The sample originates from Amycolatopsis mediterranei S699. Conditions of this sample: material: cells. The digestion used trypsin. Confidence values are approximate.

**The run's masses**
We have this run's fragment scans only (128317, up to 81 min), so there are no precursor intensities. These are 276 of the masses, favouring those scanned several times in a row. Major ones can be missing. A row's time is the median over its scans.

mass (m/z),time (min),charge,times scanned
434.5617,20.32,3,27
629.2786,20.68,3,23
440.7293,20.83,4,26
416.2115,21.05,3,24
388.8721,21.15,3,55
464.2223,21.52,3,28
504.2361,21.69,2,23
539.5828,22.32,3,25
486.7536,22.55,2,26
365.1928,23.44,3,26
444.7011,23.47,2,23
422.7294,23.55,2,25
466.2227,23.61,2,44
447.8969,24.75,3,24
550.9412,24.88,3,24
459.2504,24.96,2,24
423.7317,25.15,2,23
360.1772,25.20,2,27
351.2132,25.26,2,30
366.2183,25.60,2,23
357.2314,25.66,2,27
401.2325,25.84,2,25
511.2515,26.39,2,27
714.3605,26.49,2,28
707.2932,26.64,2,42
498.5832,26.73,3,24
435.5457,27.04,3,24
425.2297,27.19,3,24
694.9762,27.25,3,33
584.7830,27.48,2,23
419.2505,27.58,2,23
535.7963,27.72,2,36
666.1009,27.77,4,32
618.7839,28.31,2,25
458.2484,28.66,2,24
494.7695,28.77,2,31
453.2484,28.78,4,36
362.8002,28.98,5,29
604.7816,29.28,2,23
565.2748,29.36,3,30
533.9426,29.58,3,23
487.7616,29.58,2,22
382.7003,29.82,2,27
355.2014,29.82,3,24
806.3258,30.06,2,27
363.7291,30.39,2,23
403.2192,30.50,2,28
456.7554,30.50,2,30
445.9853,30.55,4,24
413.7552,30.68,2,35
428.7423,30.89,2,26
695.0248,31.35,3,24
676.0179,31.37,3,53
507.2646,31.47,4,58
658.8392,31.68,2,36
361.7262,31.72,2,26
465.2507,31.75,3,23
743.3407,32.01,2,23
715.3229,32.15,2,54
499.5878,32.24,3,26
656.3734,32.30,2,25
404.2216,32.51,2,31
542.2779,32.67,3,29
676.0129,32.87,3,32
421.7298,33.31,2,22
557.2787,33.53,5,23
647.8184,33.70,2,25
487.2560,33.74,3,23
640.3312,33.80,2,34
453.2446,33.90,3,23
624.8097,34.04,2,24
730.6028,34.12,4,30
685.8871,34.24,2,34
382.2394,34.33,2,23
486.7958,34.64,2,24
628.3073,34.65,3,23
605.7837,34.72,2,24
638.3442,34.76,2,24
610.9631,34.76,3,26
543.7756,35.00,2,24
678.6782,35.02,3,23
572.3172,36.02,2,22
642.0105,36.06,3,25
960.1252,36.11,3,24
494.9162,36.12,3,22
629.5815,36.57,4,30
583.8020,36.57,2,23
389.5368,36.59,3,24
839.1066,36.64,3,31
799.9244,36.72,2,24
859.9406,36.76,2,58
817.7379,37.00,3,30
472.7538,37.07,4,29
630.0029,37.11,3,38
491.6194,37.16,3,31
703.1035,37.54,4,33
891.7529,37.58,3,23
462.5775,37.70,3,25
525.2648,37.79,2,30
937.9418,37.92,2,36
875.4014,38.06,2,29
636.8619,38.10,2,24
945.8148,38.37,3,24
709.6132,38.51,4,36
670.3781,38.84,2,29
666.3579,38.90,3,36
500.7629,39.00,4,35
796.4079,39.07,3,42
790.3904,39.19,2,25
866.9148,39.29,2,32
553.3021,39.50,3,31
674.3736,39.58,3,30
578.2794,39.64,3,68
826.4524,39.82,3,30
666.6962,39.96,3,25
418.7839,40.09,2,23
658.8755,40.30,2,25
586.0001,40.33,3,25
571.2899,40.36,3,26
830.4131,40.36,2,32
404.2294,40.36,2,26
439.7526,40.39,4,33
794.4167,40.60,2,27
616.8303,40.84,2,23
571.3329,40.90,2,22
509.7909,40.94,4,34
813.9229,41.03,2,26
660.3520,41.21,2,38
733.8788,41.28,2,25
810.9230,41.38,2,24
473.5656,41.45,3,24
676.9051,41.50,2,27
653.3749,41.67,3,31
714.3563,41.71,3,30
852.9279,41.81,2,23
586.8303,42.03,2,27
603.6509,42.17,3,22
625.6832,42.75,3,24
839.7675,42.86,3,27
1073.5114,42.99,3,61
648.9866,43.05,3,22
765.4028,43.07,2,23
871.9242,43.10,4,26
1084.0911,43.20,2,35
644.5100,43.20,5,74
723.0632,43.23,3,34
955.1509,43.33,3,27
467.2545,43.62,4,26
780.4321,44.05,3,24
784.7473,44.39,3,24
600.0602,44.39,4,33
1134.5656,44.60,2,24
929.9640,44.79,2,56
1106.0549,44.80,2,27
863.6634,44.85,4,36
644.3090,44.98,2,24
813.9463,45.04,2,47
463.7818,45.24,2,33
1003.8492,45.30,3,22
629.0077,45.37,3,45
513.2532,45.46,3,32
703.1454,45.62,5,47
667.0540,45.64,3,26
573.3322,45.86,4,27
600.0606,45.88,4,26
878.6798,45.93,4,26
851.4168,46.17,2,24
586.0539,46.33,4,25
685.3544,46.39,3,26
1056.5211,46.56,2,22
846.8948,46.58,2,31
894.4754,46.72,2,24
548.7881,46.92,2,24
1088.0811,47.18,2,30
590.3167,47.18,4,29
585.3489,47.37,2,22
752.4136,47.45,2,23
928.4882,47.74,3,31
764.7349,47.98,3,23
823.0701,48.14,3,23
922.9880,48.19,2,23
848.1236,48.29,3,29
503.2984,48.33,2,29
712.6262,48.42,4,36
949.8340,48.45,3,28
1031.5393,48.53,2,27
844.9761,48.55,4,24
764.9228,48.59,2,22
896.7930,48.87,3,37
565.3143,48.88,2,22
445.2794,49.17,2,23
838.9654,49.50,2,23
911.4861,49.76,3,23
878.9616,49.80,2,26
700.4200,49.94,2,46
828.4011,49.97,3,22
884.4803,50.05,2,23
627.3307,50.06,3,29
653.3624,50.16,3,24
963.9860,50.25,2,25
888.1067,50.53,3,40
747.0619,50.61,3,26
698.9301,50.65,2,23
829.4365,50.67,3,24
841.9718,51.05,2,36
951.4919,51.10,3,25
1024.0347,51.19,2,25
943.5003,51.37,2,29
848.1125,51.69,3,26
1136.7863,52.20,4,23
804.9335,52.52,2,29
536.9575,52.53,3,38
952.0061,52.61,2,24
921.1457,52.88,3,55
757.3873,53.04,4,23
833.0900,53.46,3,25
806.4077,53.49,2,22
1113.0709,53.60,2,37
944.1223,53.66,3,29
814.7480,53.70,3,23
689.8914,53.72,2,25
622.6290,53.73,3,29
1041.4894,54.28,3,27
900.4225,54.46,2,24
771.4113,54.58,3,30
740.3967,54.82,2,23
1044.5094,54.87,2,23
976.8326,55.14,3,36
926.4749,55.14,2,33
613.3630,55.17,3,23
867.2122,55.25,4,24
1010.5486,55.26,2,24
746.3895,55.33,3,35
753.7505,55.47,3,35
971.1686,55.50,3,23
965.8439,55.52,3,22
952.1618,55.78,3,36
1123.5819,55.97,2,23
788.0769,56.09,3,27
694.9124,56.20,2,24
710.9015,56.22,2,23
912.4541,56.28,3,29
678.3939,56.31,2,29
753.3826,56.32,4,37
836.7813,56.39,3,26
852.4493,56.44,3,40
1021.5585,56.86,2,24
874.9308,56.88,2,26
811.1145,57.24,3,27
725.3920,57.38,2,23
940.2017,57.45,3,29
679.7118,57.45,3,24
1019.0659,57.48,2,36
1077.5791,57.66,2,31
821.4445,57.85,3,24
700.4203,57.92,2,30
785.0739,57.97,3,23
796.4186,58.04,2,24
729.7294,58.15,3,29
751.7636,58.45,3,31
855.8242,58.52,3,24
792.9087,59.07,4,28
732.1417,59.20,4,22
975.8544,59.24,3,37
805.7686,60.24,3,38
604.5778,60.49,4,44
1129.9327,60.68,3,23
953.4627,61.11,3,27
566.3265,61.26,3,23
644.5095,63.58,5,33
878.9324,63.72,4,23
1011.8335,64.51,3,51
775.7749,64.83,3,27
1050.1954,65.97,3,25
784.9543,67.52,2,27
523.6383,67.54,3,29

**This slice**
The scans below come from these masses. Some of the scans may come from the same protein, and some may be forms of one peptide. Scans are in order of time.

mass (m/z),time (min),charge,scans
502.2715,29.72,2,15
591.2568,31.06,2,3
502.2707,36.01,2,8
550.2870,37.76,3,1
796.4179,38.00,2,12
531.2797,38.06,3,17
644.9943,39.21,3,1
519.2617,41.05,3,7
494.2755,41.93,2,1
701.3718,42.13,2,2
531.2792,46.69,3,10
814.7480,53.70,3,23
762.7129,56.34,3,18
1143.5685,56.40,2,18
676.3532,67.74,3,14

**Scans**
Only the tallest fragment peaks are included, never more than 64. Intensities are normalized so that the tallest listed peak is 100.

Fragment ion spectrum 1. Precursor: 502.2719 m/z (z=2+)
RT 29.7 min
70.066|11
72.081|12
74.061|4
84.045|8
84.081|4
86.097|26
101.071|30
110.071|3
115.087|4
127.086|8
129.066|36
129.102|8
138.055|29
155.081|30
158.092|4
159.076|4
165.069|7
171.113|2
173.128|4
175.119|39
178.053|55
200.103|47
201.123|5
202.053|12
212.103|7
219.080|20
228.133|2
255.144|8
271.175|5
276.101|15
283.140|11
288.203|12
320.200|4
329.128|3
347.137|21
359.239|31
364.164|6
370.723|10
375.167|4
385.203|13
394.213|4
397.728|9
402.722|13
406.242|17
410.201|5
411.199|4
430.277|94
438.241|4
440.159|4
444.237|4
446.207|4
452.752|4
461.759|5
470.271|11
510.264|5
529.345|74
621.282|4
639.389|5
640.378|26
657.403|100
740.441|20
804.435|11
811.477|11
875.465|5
Interpreted peaks: 175.12 [y1]; 288.20 [y2]; 359.24 [y3]; 430.28 [y4]; 529.35 [y5]; 657.40 [y6]; 804.44 [y7]; 402.72 [y7^2]; 438.24 [y8^2]; 129.07 [b2]; 200.10 [b3]; 347.14 [b4]; 158.09 [y1-17]; 271.18 [y2-17]; 640.38 [y6-17]; 740.44 [y7-64]; 370.72 [y7-64^2]; 394.21 [y7-17^2]; 811.48 [y8-64]; 406.24 [y8-64^2]; 283.14 [b4-64]; 329.13 [b4-18]; 411.20 [b5-64]; 510.26 [b6-64]; 101.07 [a2]; 470.27 [p-64^2]; 171.11 [internal VA]; 219.08 [internal AM(ox)]; 228.13 [internal QV]; 276.10 [internal M(ox)Q]; 375.17 [internal M(ox)QV]; 446.21 [internal AM(ox)QV]; 72.08 [immonium V]; 84.05 [immonium Q-17]; 86.10 [immonium L/I]
Peptide: GAAM(ox)QVAALR, very high
Source protein: Elongation factor Ts (tsf, A0A9R0NTU0)

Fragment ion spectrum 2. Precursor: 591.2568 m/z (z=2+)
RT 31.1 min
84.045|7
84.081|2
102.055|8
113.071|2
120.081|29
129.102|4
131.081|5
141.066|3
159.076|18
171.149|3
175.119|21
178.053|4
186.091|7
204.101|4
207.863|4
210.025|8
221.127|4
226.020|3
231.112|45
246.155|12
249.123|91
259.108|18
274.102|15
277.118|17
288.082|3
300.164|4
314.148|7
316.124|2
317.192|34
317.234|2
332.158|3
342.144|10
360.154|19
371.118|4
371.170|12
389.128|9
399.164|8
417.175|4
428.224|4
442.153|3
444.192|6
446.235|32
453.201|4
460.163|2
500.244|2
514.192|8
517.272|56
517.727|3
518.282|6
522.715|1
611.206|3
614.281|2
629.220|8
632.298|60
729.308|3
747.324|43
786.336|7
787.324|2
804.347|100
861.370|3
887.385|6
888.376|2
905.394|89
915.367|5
Interpreted peaks: 175.12 [y1]; 246.16 [y2]; 317.19 [y3]; 446.24 [y4]; 517.27 [y5]; 632.30 [y6]; 747.32 [y7]; 804.35 [y8]; 905.39 [y9]; 453.20 [y9^2]; 277.12 [b2]; 300.16 [y3-17]; 428.22 [y4-18]; 500.24 [y5-17]; 729.31 [y7-18]; 786.34 [y8-18]; 787.32 [y8-17]; 887.39 [y9-18]; 888.38 [y9-17]; 444.19 [y9-18^2]; 517.73 [y10-18^2]; 259.11 [b2-18]; 360.15 [b3-18]; 417.18 [b4-18]; 102.06 [a1]; 249.12 [a2]; 131.08 [internal TG-28]; 141.07 [internal TG-18]; 159.08 [internal TG]; 274.10 [internal TGD]; 288.08 [internal GDD]; 389.13 [internal TGDD]; 84.05 [immonium E-18]; 120.08 [immonium F]
Peptide: EFTGDDAEAAR, very high
Source protein: Elongation factor Ts (tsf, A0A9R0NTU0)

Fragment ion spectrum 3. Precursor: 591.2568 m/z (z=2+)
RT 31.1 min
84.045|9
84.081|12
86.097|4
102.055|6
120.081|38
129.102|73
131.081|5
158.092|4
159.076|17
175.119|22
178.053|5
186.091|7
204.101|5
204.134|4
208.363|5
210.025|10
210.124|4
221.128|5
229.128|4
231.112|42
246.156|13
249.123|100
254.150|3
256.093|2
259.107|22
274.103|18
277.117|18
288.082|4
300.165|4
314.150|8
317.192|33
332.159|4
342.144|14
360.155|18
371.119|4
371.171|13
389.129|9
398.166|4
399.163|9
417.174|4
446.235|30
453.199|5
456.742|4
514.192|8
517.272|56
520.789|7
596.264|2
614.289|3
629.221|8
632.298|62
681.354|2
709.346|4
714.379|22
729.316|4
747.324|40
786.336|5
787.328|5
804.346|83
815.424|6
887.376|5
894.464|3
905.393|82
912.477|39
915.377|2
The same precursor as scan 2 and at about the same time. The peaks in common include scan 2's y3, y4, y5, y6, y7, y8, y9 and y9^2.
Interpreted peaks: 175.12 [y1]; 246.16 [y2]; 317.19 [y3]; 446.24 [y4]; 517.27 [y5]; 632.30 [y6]; 747.32 [y7]; 804.35 [y8]; 905.39 [y9]; 453.20 [y9^2]; 277.12 [b2]; 158.09 [y1-17]; 229.13 [y2-17]; 300.17 [y3-17]; 614.29 [y6-18]; 729.32 [y7-18]; 786.34 [y8-18]; 887.38 [y9-18]; 259.11 [b2-18]; 360.16 [b3-18]; 417.17 [b4-18]; 102.06 [a1]; 249.12 [a2]; 131.08 [internal TG-28]; 159.08 [internal TG]; 256.09 [internal TGD-18]; 274.10 [internal TGD]; 288.08 [internal GDD]; 389.13 [internal TGDD]; 84.05 [immonium E-18]; 120.08 [immonium F]
Peptide: EFTGDDAEAAR, very high
Source protein: Elongation factor Ts (tsf, A0A9R0NTU0)

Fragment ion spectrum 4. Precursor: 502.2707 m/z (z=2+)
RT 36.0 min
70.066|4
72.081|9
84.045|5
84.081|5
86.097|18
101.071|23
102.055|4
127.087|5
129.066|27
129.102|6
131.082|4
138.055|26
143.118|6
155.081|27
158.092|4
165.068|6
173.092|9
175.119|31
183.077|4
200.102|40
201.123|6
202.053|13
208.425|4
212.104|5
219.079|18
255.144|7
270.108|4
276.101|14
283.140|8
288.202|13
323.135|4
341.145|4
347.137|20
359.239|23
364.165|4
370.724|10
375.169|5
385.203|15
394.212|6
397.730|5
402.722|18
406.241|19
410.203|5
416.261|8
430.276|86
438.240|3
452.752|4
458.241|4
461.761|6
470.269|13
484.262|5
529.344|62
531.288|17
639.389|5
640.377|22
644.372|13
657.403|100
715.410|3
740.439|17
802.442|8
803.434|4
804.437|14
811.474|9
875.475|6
Same precursor as scan 1, but 6 min later. Recurring here: scan 1's y2, y3, y4, y5, y6, y7, y7^2 and y8^2.
Interpreted peaks: 175.12 [y1]; 288.20 [y2]; 359.24 [y3]; 430.28 [y4]; 529.34 [y5]; 657.40 [y6]; 804.44 [y7]; 402.72 [y7^2]; 875.48 [y8]; 438.24 [y8^2]; 129.07 [b2]; 200.10 [b3]; 347.14 [b4]; 158.09 [y1-17]; 640.38 [y6-17]; 740.44 [y7-64]; 370.72 [y7-64^2]; 394.21 [y7-17^2]; 811.47 [y8-64]; 406.24 [y8-64^2]; 283.14 [b4-64]; 101.07 [a2]; 470.27 [p-64^2]; 219.08 [internal AM(ox)]; 276.10 [internal M(ox)Q]; 375.17 [internal M(ox)QV]; 72.08 [immonium V]; 84.05 [immonium Q-17]; 86.10 [immonium L/I]
Peptide: GAAM(ox)QVAALR, very high
Source protein: Elongation factor Ts (tsf, A0A9R0NTU0)

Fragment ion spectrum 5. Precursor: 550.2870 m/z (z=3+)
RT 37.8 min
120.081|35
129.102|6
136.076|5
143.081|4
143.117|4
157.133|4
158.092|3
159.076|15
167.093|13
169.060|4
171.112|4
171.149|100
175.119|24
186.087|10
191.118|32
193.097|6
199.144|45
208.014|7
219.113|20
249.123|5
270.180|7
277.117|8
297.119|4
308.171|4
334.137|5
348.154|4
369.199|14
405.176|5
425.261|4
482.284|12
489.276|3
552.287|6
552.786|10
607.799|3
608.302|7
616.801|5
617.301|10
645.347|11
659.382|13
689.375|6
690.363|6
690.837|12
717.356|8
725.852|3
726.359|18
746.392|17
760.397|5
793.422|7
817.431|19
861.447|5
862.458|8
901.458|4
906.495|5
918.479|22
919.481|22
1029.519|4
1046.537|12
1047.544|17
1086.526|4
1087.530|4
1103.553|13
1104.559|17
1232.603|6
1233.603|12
Interpreted peaks: 175.12 [y1]; 369.20 [y2]; 482.28 [y3]; 645.35 [y4]; 746.39 [y5]; 817.43 [y6]; 918.48 [y7]; 1046.54 [y8]; 1103.55 [y9]; 552.29 [y9^2]; 1232.60 [y10]; 616.80 [y10^2]; 725.85 [y12^2]; 199.14 [b2]; 270.18 [b3]; 158.09 [y1-17]; 901.46 [y7-17]; 1029.52 [y8-17]; 1086.53 [y9-17]; 607.80 [y10-18^2]; 171.15 [a2]; 143.12 [internal VA-28]; 171.11 [internal VA]; 186.09 [internal GQ]; 191.12 [internal AF-28]; 219.11 [internal AF]; 249.12 [internal FE-28]; 277.12 [internal FE]; 308.17 [internal LH(cam)]; 334.14 [internal FEG]; 348.15 [internal AFE]; 405.18 [internal AFEG]; 120.08 [immonium F]; 136.08 [immonium Y]; 919.48 [y7 isotope]; 1087.53 [y9-17 isotope]; 1104.56 [y9 isotope]
Peptide: VVAFEGQTATYLH(cam)R, high
Source protein: Elongation factor Ts (tsf, A0A9R0NTU0)

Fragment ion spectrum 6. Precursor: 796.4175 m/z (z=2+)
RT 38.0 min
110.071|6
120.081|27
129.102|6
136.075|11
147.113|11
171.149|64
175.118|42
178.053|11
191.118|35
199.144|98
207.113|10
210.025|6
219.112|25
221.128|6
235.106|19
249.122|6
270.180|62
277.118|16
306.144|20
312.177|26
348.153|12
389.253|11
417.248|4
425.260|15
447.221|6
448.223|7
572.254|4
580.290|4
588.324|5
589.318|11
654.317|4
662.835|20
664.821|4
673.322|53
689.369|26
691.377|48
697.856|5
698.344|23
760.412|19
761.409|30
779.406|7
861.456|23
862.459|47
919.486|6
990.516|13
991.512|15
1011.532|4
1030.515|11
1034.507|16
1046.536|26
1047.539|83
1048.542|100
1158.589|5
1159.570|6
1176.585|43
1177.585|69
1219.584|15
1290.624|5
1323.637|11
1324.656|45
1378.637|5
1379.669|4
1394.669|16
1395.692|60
Compared with scan 5, the neutral mass is about 57.02 Da lighter. Recurring here: scan 5's b2, b3 and y1. Moved by the same mass: that scan's y2 to 312.18, y3 to 425.26, y4 to 588.32, y5 to 689.37, y6 to 760.41.
Interpreted peaks: 175.12 [y1]; 312.18 [y2]; 425.26 [y3]; 588.32 [y4]; 689.37 [y5]; 760.41 [y6]; 861.46 [y7]; 1046.54 [y9]; 199.14 [b2]; 270.18 [b3]; 417.25 [b4]; 171.15 [a2]; 389.25 [a4]; 348.15 [internal AFE]; 447.22 [internal VAFE]; 110.07 [immonium H]; 120.08 [immonium F]; 136.08 [immonium Y]
Peptide: VVAFEGQTATYLHR, very high
Source protein: Elongation factor Ts (tsf, A0A9R0NTU0)

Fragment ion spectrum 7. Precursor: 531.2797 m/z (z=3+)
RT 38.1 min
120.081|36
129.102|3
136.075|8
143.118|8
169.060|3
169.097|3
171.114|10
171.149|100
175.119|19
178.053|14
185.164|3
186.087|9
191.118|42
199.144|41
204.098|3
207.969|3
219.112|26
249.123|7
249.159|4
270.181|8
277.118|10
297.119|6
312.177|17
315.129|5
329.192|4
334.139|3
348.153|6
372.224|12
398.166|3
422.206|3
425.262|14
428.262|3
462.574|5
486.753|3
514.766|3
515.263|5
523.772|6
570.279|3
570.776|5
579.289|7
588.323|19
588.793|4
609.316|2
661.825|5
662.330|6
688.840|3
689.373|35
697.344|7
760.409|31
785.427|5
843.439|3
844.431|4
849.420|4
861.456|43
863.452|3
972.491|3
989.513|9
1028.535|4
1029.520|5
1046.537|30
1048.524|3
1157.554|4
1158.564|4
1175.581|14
Same neutral mass as scan 6, in a different charge state and at about the same time. Shared peaks include scan 6's y1, y2, y3, y4, y5, y6, y7 and y9.
Interpreted peaks: 175.12 [y1]; 312.18 [y2]; 425.26 [y3]; 588.32 [y4]; 689.37 [y5]; 760.41 [y6]; 861.46 [y7]; 989.51 [y8]; 1046.54 [y9]; 523.77 [y9^2]; 1175.58 [y10]; 661.83 [y11^2]; 697.34 [y12^2]; 199.14 [b2]; 270.18 [b3]; 843.44 [y7-18]; 844.43 [y7-17]; 972.49 [y8-17]; 1028.54 [y9-18]; 514.77 [y9-18^2]; 515.26 [y9-17^2]; 579.29 [y10-18^2]; 171.15 [a2]; 143.12 [internal VA-28]; 171.11 [internal VA]; 186.09 [internal GQ]; 191.12 [internal AF-28]; 219.11 [internal AF]; 249.12 [internal FE-28]; 277.12 [internal FE]; 297.12 [internal EGQ-18]; 315.13 [internal EGQ]; 334.14 [internal FEG]; 348.15 [internal AFE]; 120.08 [immonium F]; 136.08 [immonium Y]; 662.33 [y11^2 isotope]
Peptide: VVAFEGQTATYLHR, very high
Source protein: Elongation factor Ts (tsf, A0A9R0NTU0)

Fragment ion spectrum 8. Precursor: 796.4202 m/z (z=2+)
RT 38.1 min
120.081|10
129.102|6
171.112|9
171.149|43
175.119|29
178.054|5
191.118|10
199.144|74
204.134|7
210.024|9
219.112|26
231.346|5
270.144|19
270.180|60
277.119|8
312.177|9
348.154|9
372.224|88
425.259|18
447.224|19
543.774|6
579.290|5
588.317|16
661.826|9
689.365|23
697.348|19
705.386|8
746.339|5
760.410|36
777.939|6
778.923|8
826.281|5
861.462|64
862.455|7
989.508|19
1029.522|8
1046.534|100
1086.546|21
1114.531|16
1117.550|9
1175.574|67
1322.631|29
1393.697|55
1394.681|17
The same precursor as scan 6 and at about the same time. Shared peaks include that scan's y1, y2, y3, y4, y5, y6, y7 and y9.
Interpreted peaks: 175.12 [y1]; 312.18 [y2]; 425.26 [y3]; 588.32 [y4]; 689.37 [y5]; 760.41 [y6]; 861.46 [y7]; 989.51 [y8]; 1046.53 [y9]; 1175.57 [y10]; 1322.63 [y11]; 661.83 [y11^2]; 1393.70 [y12]; 697.35 [y12^2]; 199.14 [b2]; 270.18 [b3]; 1029.52 [y9-17]; 579.29 [y10-18^2]; 171.15 [a2]; 171.11 [internal VA]; 191.12 [internal AF-28]; 219.11 [internal AF]; 277.12 [internal FE]; 348.15 [internal AFE]; 447.22 [internal VAFE]; 120.08 [immonium F]
Peptide: VVAFEGQTATYLHR, high
Source protein: Elongation factor Ts (tsf, A0A9R0NTU0)

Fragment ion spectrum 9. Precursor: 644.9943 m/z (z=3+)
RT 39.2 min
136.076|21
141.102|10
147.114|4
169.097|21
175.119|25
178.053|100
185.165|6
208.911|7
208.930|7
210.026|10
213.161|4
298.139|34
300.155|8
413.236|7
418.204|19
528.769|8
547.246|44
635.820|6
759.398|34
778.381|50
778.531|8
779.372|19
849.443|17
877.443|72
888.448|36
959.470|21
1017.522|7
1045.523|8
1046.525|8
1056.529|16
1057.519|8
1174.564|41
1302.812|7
Interpreted peaks: 175.12 [y1]; 418.20 [y3]; 547.25 [y4]; 759.40 [y6]; 888.45 [y7]; 959.47 [y8]; 1056.53 [y9]; 528.77 [y9^2]; 778.38 [b6]; 877.44 [b7]; 1045.52 [b9]; 1174.56 [b10]; 635.82 [b11-17^2]; 849.44 [a7]; 141.10 [internal PA-28]; 169.10 [internal PA]; 185.17 [internal IV-28]; 213.16 [internal IV]; 298.14 [internal PAE]; 413.24 [internal AEIV]; 136.08 [immonium Y]; 1046.53 [b9 isotope]
Peptide: YLTRDEVPAEIVENER, very high
Source protein: Elongation factor Ts (tsf, A0A9R0NTU0)

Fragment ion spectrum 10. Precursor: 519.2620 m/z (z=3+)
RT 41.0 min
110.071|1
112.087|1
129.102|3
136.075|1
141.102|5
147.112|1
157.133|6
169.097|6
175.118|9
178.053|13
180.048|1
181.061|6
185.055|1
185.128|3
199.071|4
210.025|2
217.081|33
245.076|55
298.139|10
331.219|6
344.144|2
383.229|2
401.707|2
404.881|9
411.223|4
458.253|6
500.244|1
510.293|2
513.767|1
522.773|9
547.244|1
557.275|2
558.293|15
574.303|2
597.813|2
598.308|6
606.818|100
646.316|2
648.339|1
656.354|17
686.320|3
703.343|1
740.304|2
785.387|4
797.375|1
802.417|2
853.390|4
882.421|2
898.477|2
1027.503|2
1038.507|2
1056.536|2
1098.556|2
Interpreted peaks: 175.12 [y1]; 331.22 [y2]; 574.30 [y4]; 703.34 [y5]; 802.42 [y6]; 401.71 [y6^2]; 458.25 [y7^2]; 522.77 [y8^2]; 558.29 [y9^2]; 606.82 [y10^2]; 404.88 [y10^3]; 656.35 [y11^2]; 245.08 [b2]; 344.14 [b3]; 557.28 [y4-17]; 686.32 [y5-17]; 785.39 [y6-17]; 898.48 [y7-17]; 513.77 [y8-18^2]; 1098.56 [y9-17]; 597.81 [y10-18^2]; 598.31 [y10-17^2]; 217.08 [a2]; 141.10 [internal PA-28]; 169.10 [internal PA]; 298.14 [internal PAE]; 411.22 [internal PAEI]; 510.29 [internal PAEIV]; 112.09 [immonium R-17]
Peptide: DEVPAEIVENERR, very high
Source protein: Elongation factor Ts (tsf, A0A9R0NTU0)

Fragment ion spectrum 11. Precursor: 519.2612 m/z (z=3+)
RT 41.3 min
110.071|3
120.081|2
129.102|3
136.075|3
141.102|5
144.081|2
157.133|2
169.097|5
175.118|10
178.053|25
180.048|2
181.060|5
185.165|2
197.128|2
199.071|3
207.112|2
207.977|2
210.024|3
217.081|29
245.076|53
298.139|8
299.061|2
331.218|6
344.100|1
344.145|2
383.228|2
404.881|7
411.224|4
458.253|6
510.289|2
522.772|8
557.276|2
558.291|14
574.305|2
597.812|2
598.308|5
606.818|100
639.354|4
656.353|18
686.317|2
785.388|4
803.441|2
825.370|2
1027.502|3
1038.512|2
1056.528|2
Same precursor as scan 10 and at about the same time. Shared peaks include scan 10's y2, y4, y7^2, y8^2, y9^2, y10^2, y10^3 and y11^2.
Interpreted peaks: 175.12 [y1]; 331.22 [y2]; 574.31 [y4]; 458.25 [y7^2]; 522.77 [y8^2]; 558.29 [y9^2]; 606.82 [y10^2]; 404.88 [y10^3]; 656.35 [y11^2]; 245.08 [b2]; 344.15 [b3]; 557.28 [y4-17]; 686.32 [y5-17]; 785.39 [y6-17]; 597.81 [y10-18^2]; 598.31 [y10-17^2]; 217.08 [a2]; 141.10 [internal PA-28]; 169.10 [internal PA]; 197.13 [internal VP]; 298.14 [internal PAE]; 411.22 [internal PAEI]; 510.29 [internal PAEIV]
Peptide: DEVPAEIVENERR, very high
Source protein: Elongation factor Ts (tsf, A0A9R0NTU0)

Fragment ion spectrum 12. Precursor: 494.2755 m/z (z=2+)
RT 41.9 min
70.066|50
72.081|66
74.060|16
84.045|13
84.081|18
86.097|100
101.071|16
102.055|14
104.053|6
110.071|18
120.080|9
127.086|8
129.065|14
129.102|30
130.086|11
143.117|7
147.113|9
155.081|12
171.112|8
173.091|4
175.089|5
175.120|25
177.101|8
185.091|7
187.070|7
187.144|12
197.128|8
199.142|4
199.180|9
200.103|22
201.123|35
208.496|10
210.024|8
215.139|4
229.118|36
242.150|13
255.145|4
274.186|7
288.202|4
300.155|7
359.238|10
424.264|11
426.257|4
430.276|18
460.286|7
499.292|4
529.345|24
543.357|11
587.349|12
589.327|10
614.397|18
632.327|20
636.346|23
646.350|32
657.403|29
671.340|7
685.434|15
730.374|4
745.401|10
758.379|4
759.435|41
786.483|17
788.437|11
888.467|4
Relative to scan 4, this peptide measures about 15.99 Da lighter. Recurring here: that scan's b2, b3, y1, y2, y3, y4, y5 and y6. Moved by the same mass: that scan's y7 to 788.44.
Interpreted peaks: 175.12 [y1]; 288.20 [y2]; 359.24 [y3]; 430.28 [y4]; 529.35 [y5]; 657.40 [y6]; 788.44 [y7]; 129.07 [b2]; 200.10 [b3]; 101.07 [a2]; 242.15 [internal VAA]; 72.08 [immonium V]; 84.05 [immonium Q-17]; 86.10 [immonium L/I]; 104.05 [immonium M]
Peptide: GAAMQVAALR, very high
Source protein: Elongation factor Ts (tsf, A0A9R0NTU0)
Probable co-eluting peptide: TTTAAALALR/2 at m/z 494.79, with 543.36 [y5]; 614.40 [y6]; 685.43 [y7]; 786.48 [y8]

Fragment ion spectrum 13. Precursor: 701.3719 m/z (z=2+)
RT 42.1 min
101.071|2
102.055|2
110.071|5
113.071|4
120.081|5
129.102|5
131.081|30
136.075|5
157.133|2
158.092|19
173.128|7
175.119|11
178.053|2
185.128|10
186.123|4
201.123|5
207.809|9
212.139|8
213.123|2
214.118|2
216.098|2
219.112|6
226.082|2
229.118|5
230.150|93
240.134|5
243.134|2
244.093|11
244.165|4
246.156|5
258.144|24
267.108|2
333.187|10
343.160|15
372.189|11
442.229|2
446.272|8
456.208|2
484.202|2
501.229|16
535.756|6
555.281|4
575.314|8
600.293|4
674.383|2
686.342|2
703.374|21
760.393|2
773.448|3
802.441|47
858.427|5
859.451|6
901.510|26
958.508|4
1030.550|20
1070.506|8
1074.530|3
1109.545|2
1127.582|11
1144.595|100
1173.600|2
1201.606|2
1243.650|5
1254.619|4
Interpreted peaks: 175.12 [y1]; 246.16 [y2]; 333.19 [y3]; 446.27 [y4]; 575.31 [y5]; 703.37 [y6]; 802.44 [y7]; 901.51 [y8]; 1030.55 [y9]; 1144.60 [y10]; 258.14 [b2]; 372.19 [b3]; 501.23 [b4]; 600.29 [b5]; 158.09 [y1-17]; 686.34 [y6-17]; 240.13 [b2-18]; 484.20 [b4-17]; 131.08 [a1]; 230.15 [a2]; 173.13 [internal LS-28]; 186.12 [internal VN-28]; 201.12 [internal LS]; 214.12 [internal VN]; 216.10 [internal NE-28]; 226.08 [internal NE-18]; 229.12 [internal EV]; 243.13 [internal EL]; 244.09 [internal NE]; 343.16 [internal VNE]; 442.23 [internal VNEV]; 101.07 [immonium Q]; 102.06 [immonium E]
Peptide: (cam)-TVNEVVQELSAR, low
Source protein: Elongation factor Ts (tsf, A0A9R0NTU0), if the peptide is right

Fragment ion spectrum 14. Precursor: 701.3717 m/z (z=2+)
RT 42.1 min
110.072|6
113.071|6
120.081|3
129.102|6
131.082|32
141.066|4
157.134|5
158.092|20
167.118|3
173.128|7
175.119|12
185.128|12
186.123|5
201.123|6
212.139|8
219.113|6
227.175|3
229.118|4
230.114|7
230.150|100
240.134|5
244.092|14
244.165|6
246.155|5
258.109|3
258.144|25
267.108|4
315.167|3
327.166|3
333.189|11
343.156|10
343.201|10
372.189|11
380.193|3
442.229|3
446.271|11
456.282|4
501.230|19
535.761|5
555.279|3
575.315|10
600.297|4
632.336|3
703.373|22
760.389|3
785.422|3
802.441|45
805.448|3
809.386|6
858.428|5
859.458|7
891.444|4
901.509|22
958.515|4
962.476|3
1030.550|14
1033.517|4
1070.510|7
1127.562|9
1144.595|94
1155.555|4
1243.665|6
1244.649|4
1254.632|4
Interpreted peaks: 175.12 [y1]; 246.16 [y2]; 333.19 [y3]; 446.27 [y4]; 575.32 [y5]; 703.37 [y6]; 802.44 [y7]; 901.51 [y8]; 1030.55 [y9]; 1144.60 [y10]; 1243.67 [y11]; 258.14 [b2]; 372.19 [b3]; 501.23 [b4]; 600.30 [b5]; 158.09 [y1-17]; 785.42 [y7-17]; 1127.56 [y10-17]; 240.13 [b2-18]; 131.08 [a1]; 230.15 [a2]; 173.13 [internal LS-28]; 201.12 [internal LS]; 229.12 [internal EV]; 230.11 [internal QE-28]; 244.09 [internal NE]; 258.11 [internal QE]; 442.23 [internal VNEV]
Peptide: (cam)-TVNEVVQELSAR, moderate
Source protein: Elongation factor Ts (tsf, A0A9R0NTU0), if the peptide is right

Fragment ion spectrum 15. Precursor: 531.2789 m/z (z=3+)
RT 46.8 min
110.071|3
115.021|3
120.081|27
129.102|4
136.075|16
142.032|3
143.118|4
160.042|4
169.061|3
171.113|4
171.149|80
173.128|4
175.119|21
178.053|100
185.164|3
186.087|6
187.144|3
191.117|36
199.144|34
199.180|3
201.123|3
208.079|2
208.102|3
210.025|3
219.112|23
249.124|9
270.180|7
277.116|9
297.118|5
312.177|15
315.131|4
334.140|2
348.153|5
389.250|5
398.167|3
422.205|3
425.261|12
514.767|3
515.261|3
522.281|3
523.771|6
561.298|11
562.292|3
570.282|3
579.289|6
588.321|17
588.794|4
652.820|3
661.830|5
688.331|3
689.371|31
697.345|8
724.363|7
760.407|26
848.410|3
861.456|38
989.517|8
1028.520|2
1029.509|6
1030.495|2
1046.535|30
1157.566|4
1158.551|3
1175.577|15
Same precursor as scan 7, but 9 min later. The peaks in common include that scan's y6, y7, y8, y9, y9^2, y10, y11^2 and y12^2.
Interpreted peaks: 175.12 [y1]; 312.18 [y2]; 425.26 [y3]; 588.32 [y4]; 689.37 [y5]; 760.41 [y6]; 861.46 [y7]; 989.52 [y8]; 1046.54 [y9]; 523.77 [y9^2]; 1175.58 [y10]; 661.83 [y11^2]; 697.35 [y12^2]; 199.14 [b2]; 270.18 [b3]; 1028.52 [y9-18]; 1029.51 [y9-17]; 514.77 [y9-18^2]; 515.26 [y9-17^2]; 1157.57 [y10-18]; 1158.55 [y10-17]; 579.29 [y10-18^2]; 652.82 [y11-18^2]; 171.15 [a2]; 143.12 [internal VA-28]; 171.11 [internal VA]; 186.09 [internal GQ]; 191.12 [internal AF-28]; 219.11 [internal AF]; 249.12 [internal FE-28]; 277.12 [internal FE]; 297.12 [internal EGQ-18]; 315.13 [internal EGQ]; 334.14 [internal FEG]; 348.15 [internal AFE]; 110.07 [immonium H]; 120.08 [immonium F]; 136.08 [immonium Y]
Peptide: VVAFEGQTATYLHR, very high
Source protein: Elongation factor Ts (tsf, A0A9R0NTU0)

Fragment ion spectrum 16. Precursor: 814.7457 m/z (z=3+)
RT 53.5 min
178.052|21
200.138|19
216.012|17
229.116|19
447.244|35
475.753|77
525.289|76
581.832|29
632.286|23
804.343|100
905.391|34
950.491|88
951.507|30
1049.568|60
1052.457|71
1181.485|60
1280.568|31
Interpreted peaks: 804.34 [y8]; 905.39 [y9]; 1052.46 [y10]; 1280.57 [y12]; 447.24 [b9^2]; 950.49 [b10]; 475.75 [b10^2]; 1049.57 [b11]; 525.29 [b11^2]; 581.83 [b12^2]; 229.12 [internal DL]
Peptide: RGSDLPPAVGVLVEFTGDDAEAAR, high
Source protein: Elongation factor Ts (tsf, A0A9R0NTU0)

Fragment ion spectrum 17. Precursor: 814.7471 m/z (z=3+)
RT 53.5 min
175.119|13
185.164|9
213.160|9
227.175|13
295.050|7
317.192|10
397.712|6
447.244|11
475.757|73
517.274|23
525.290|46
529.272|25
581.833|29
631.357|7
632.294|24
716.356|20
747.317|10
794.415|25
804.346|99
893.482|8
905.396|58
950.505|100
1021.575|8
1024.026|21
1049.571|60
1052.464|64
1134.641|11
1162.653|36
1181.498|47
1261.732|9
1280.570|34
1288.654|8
The same precursor as scan 16 and at about the same time. Recurring here: scan 16's b10^2, b11, b11^2, b12^2, y8, y9, y10 and y12.
Interpreted peaks: 175.12 [y1]; 317.19 [y3]; 517.27 [y5]; 632.29 [y6]; 747.32 [y7]; 804.35 [y8]; 905.40 [y9]; 1052.46 [y10]; 1181.50 [y11]; 1280.57 [y12]; 529.27 [b5]; 794.42 [b8]; 397.71 [b8^2]; 893.48 [b9]; 447.24 [b9^2]; 950.51 [b10]; 475.76 [b10^2]; 1049.57 [b11]; 525.29 [b11^2]; 1162.65 [b12]; 581.83 [b12^2]; 1261.73 [b13]; 631.36 [b13^2]; 1021.58 [a11]; 185.16 [internal VL-28]; 213.16 [internal VL]
Peptide: RGSDLPPAVGVLVEFTGDDAEAAR, very high
Source protein: Elongation factor Ts (tsf, A0A9R0NTU0)

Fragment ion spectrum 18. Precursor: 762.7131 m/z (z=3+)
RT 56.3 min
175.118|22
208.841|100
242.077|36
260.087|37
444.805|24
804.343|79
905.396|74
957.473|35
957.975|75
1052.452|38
Relative to scan 16, this peptide measures about 156.10 Da lighter. The peaks in common include scan 16's y8, y9 and y10.
Interpreted peaks: 175.12 [y1]; 804.34 [y8]; 905.40 [y9]; 1052.45 [y10]; 957.47 [y19^2]; 260.09 [b3]; 242.08 [b3-18]; 957.98 [y19^2 isotope]
Peptide: GSDLPPAVGVLVEFTGDDAEAAR, high
Source protein: Elongation factor Ts (tsf, A0A9R0NTU0)

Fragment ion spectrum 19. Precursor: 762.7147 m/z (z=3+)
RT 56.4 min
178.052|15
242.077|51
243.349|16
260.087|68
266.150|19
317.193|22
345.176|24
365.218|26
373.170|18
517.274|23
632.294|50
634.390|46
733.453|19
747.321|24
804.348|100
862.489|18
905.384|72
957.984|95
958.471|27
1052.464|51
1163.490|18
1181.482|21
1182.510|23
Same precursor as scan 18 and at about the same time. Recurring here: that scan's b3, y8, y9 and y10.
Interpreted peaks: 317.19 [y3]; 517.27 [y5]; 632.29 [y6]; 747.32 [y7]; 804.35 [y8]; 905.38 [y9]; 1052.46 [y10]; 260.09 [b3]; 373.17 [b4]; 1163.49 [y11-18]; 242.08 [b3-18]; 345.18 [a4]; 266.15 [internal PPA]; 365.22 [internal PPAV]
Peptide: GSDLPPAVGVLVEFTGDDAEAAR, high
Source protein: Elongation factor Ts (tsf, A0A9R0NTU0)

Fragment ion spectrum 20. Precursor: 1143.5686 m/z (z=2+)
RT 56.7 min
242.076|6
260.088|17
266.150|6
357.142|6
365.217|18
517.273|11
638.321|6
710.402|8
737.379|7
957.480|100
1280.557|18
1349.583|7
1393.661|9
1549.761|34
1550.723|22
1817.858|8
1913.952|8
Compared with scan 17, this peptide measures about 156.10 Da lighter. Shared peaks include that scan's y5 and y12. Moved by the same mass: scan 17's b8 to 638.32 (b7 here), b9 to 737.38 (b8 here).
Interpreted peaks: 517.27 [y5]; 1280.56 [y12]; 1393.66 [y13]; 1549.76 [y15]; 1913.95 [y19]; 957.48 [y19^2]; 260.09 [b3]; 638.32 [b7]; 737.38 [b8]; 242.08 [b3-18]; 266.15 [internal PPA]; 365.22 [internal PPAV]
Peptide: GSDLPPAVGVLVEFTGDDAEAAR, high
Source protein: Elongation factor Ts (tsf, A0A9R0NTU0)

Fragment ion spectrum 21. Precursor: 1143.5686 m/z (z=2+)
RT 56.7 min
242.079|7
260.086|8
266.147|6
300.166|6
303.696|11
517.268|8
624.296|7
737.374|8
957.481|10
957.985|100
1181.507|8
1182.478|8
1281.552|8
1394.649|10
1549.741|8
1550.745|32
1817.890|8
Same precursor as scan 20 and at about the same time. Shared peaks include that scan's b3, b8, y5, y15 and y19^2.
Interpreted peaks: 517.27 [y5]; 1181.51 [y11]; 1549.74 [y15]; 957.48 [y19^2]; 260.09 [b3]; 737.37 [b8]; 300.17 [y3-17]; 242.08 [b3-18]; 266.15 [internal PPA]
Peptide: GSDLPPAVGVLVEFTGDDAEAAR, low
Source protein: Elongation factor Ts (tsf, A0A9R0NTU0), if the peptide is right

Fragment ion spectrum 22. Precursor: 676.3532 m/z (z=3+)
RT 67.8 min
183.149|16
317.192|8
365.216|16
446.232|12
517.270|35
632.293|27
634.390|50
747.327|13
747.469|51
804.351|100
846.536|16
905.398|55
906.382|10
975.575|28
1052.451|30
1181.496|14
Relative to scan 18, the neutral mass is about 259.08 Da lighter. Recurring here: scan 18's y8, y9 and y10.
Interpreted peaks: 317.19 [y3]; 446.23 [y4]; 517.27 [y5]; 632.29 [y6]; 747.33 [y7]; 804.35 [y8]; 905.40 [y9]; 1052.45 [y10]; 1181.50 [y11]; 634.39 [b7]; 747.47 [b8]; 846.54 [b9]; 975.58 [b10]; 183.15 [a2]; 365.22 [internal PPAV]
Peptide: LPPAVGVLVEFTGDDAEAAR, very high
Source protein: Elongation factor Ts (tsf, A0A9R0NTU0)

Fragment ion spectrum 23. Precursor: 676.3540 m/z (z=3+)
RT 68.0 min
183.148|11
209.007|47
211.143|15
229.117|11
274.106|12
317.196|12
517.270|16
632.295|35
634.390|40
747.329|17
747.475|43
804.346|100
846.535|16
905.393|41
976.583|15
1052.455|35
Same precursor as scan 22 and at about the same time. The peaks in common include that scan's b9, y3, y5, y6, y7, y8, y9 and y10.
Interpreted peaks: 317.20 [y3]; 517.27 [y5]; 632.30 [y6]; 747.33 [y7]; 804.35 [y8]; 905.39 [y9]; 1052.46 [y10]; 211.14 [b2]; 634.39 [b7]; 747.48 [b8]; 846.54 [b9]; 183.15 [a2]; 229.12 [internal VE]
Peptide: LPPAVGVLVEFTGDDAEAAR, very high
Source protein: Elongation factor Ts (tsf, A0A9R0NTU0)

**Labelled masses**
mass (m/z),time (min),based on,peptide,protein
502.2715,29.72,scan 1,GAAM(ox)QVAALR,tsf
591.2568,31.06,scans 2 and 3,EFTGDDAEAAR,tsf
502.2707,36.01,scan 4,GAAM(ox)QVAALR,tsf
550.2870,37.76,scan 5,VVAFEGQTATYLH(cam)R,tsf
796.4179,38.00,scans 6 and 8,VVAFEGQTATYLHR,tsf
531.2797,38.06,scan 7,VVAFEGQTATYLHR,tsf
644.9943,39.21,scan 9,YLTRDEVPAEIVENER,tsf
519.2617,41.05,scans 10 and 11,DEVPAEIVENERR,tsf
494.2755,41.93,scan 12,GAAMQVAALR,tsf
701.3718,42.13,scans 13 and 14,(cam)-TVNEVVQELSAR (uncertain),"tsf, if the peptide is right"
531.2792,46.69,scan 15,VVAFEGQTATYLHR,tsf
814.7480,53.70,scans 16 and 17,RGSDLPPAVGVLVEFTGDDAEAAR,tsf
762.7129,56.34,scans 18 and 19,GSDLPPAVGVLVEFTGDDAEAAR,tsf
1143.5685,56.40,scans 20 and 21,GSDLPPAVGVLVEFTGDDAEAAR,tsf
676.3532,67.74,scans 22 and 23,LPPAVGVLVEFTGDDAEAAR,tsf

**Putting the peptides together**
- Scans 1, 2, 3, 4, 5, 6, 7, 8, 9, 10, 11, 12, 15, 16, 17, 18, 19, 20, 22 and 23: 8 peptides of Elongation factor Ts (tsf, A0A9R0NTU0). These scans cover residues 137-184 and 187-203 of its 271 residues. Scans 13, 14 and 21 may belong here too.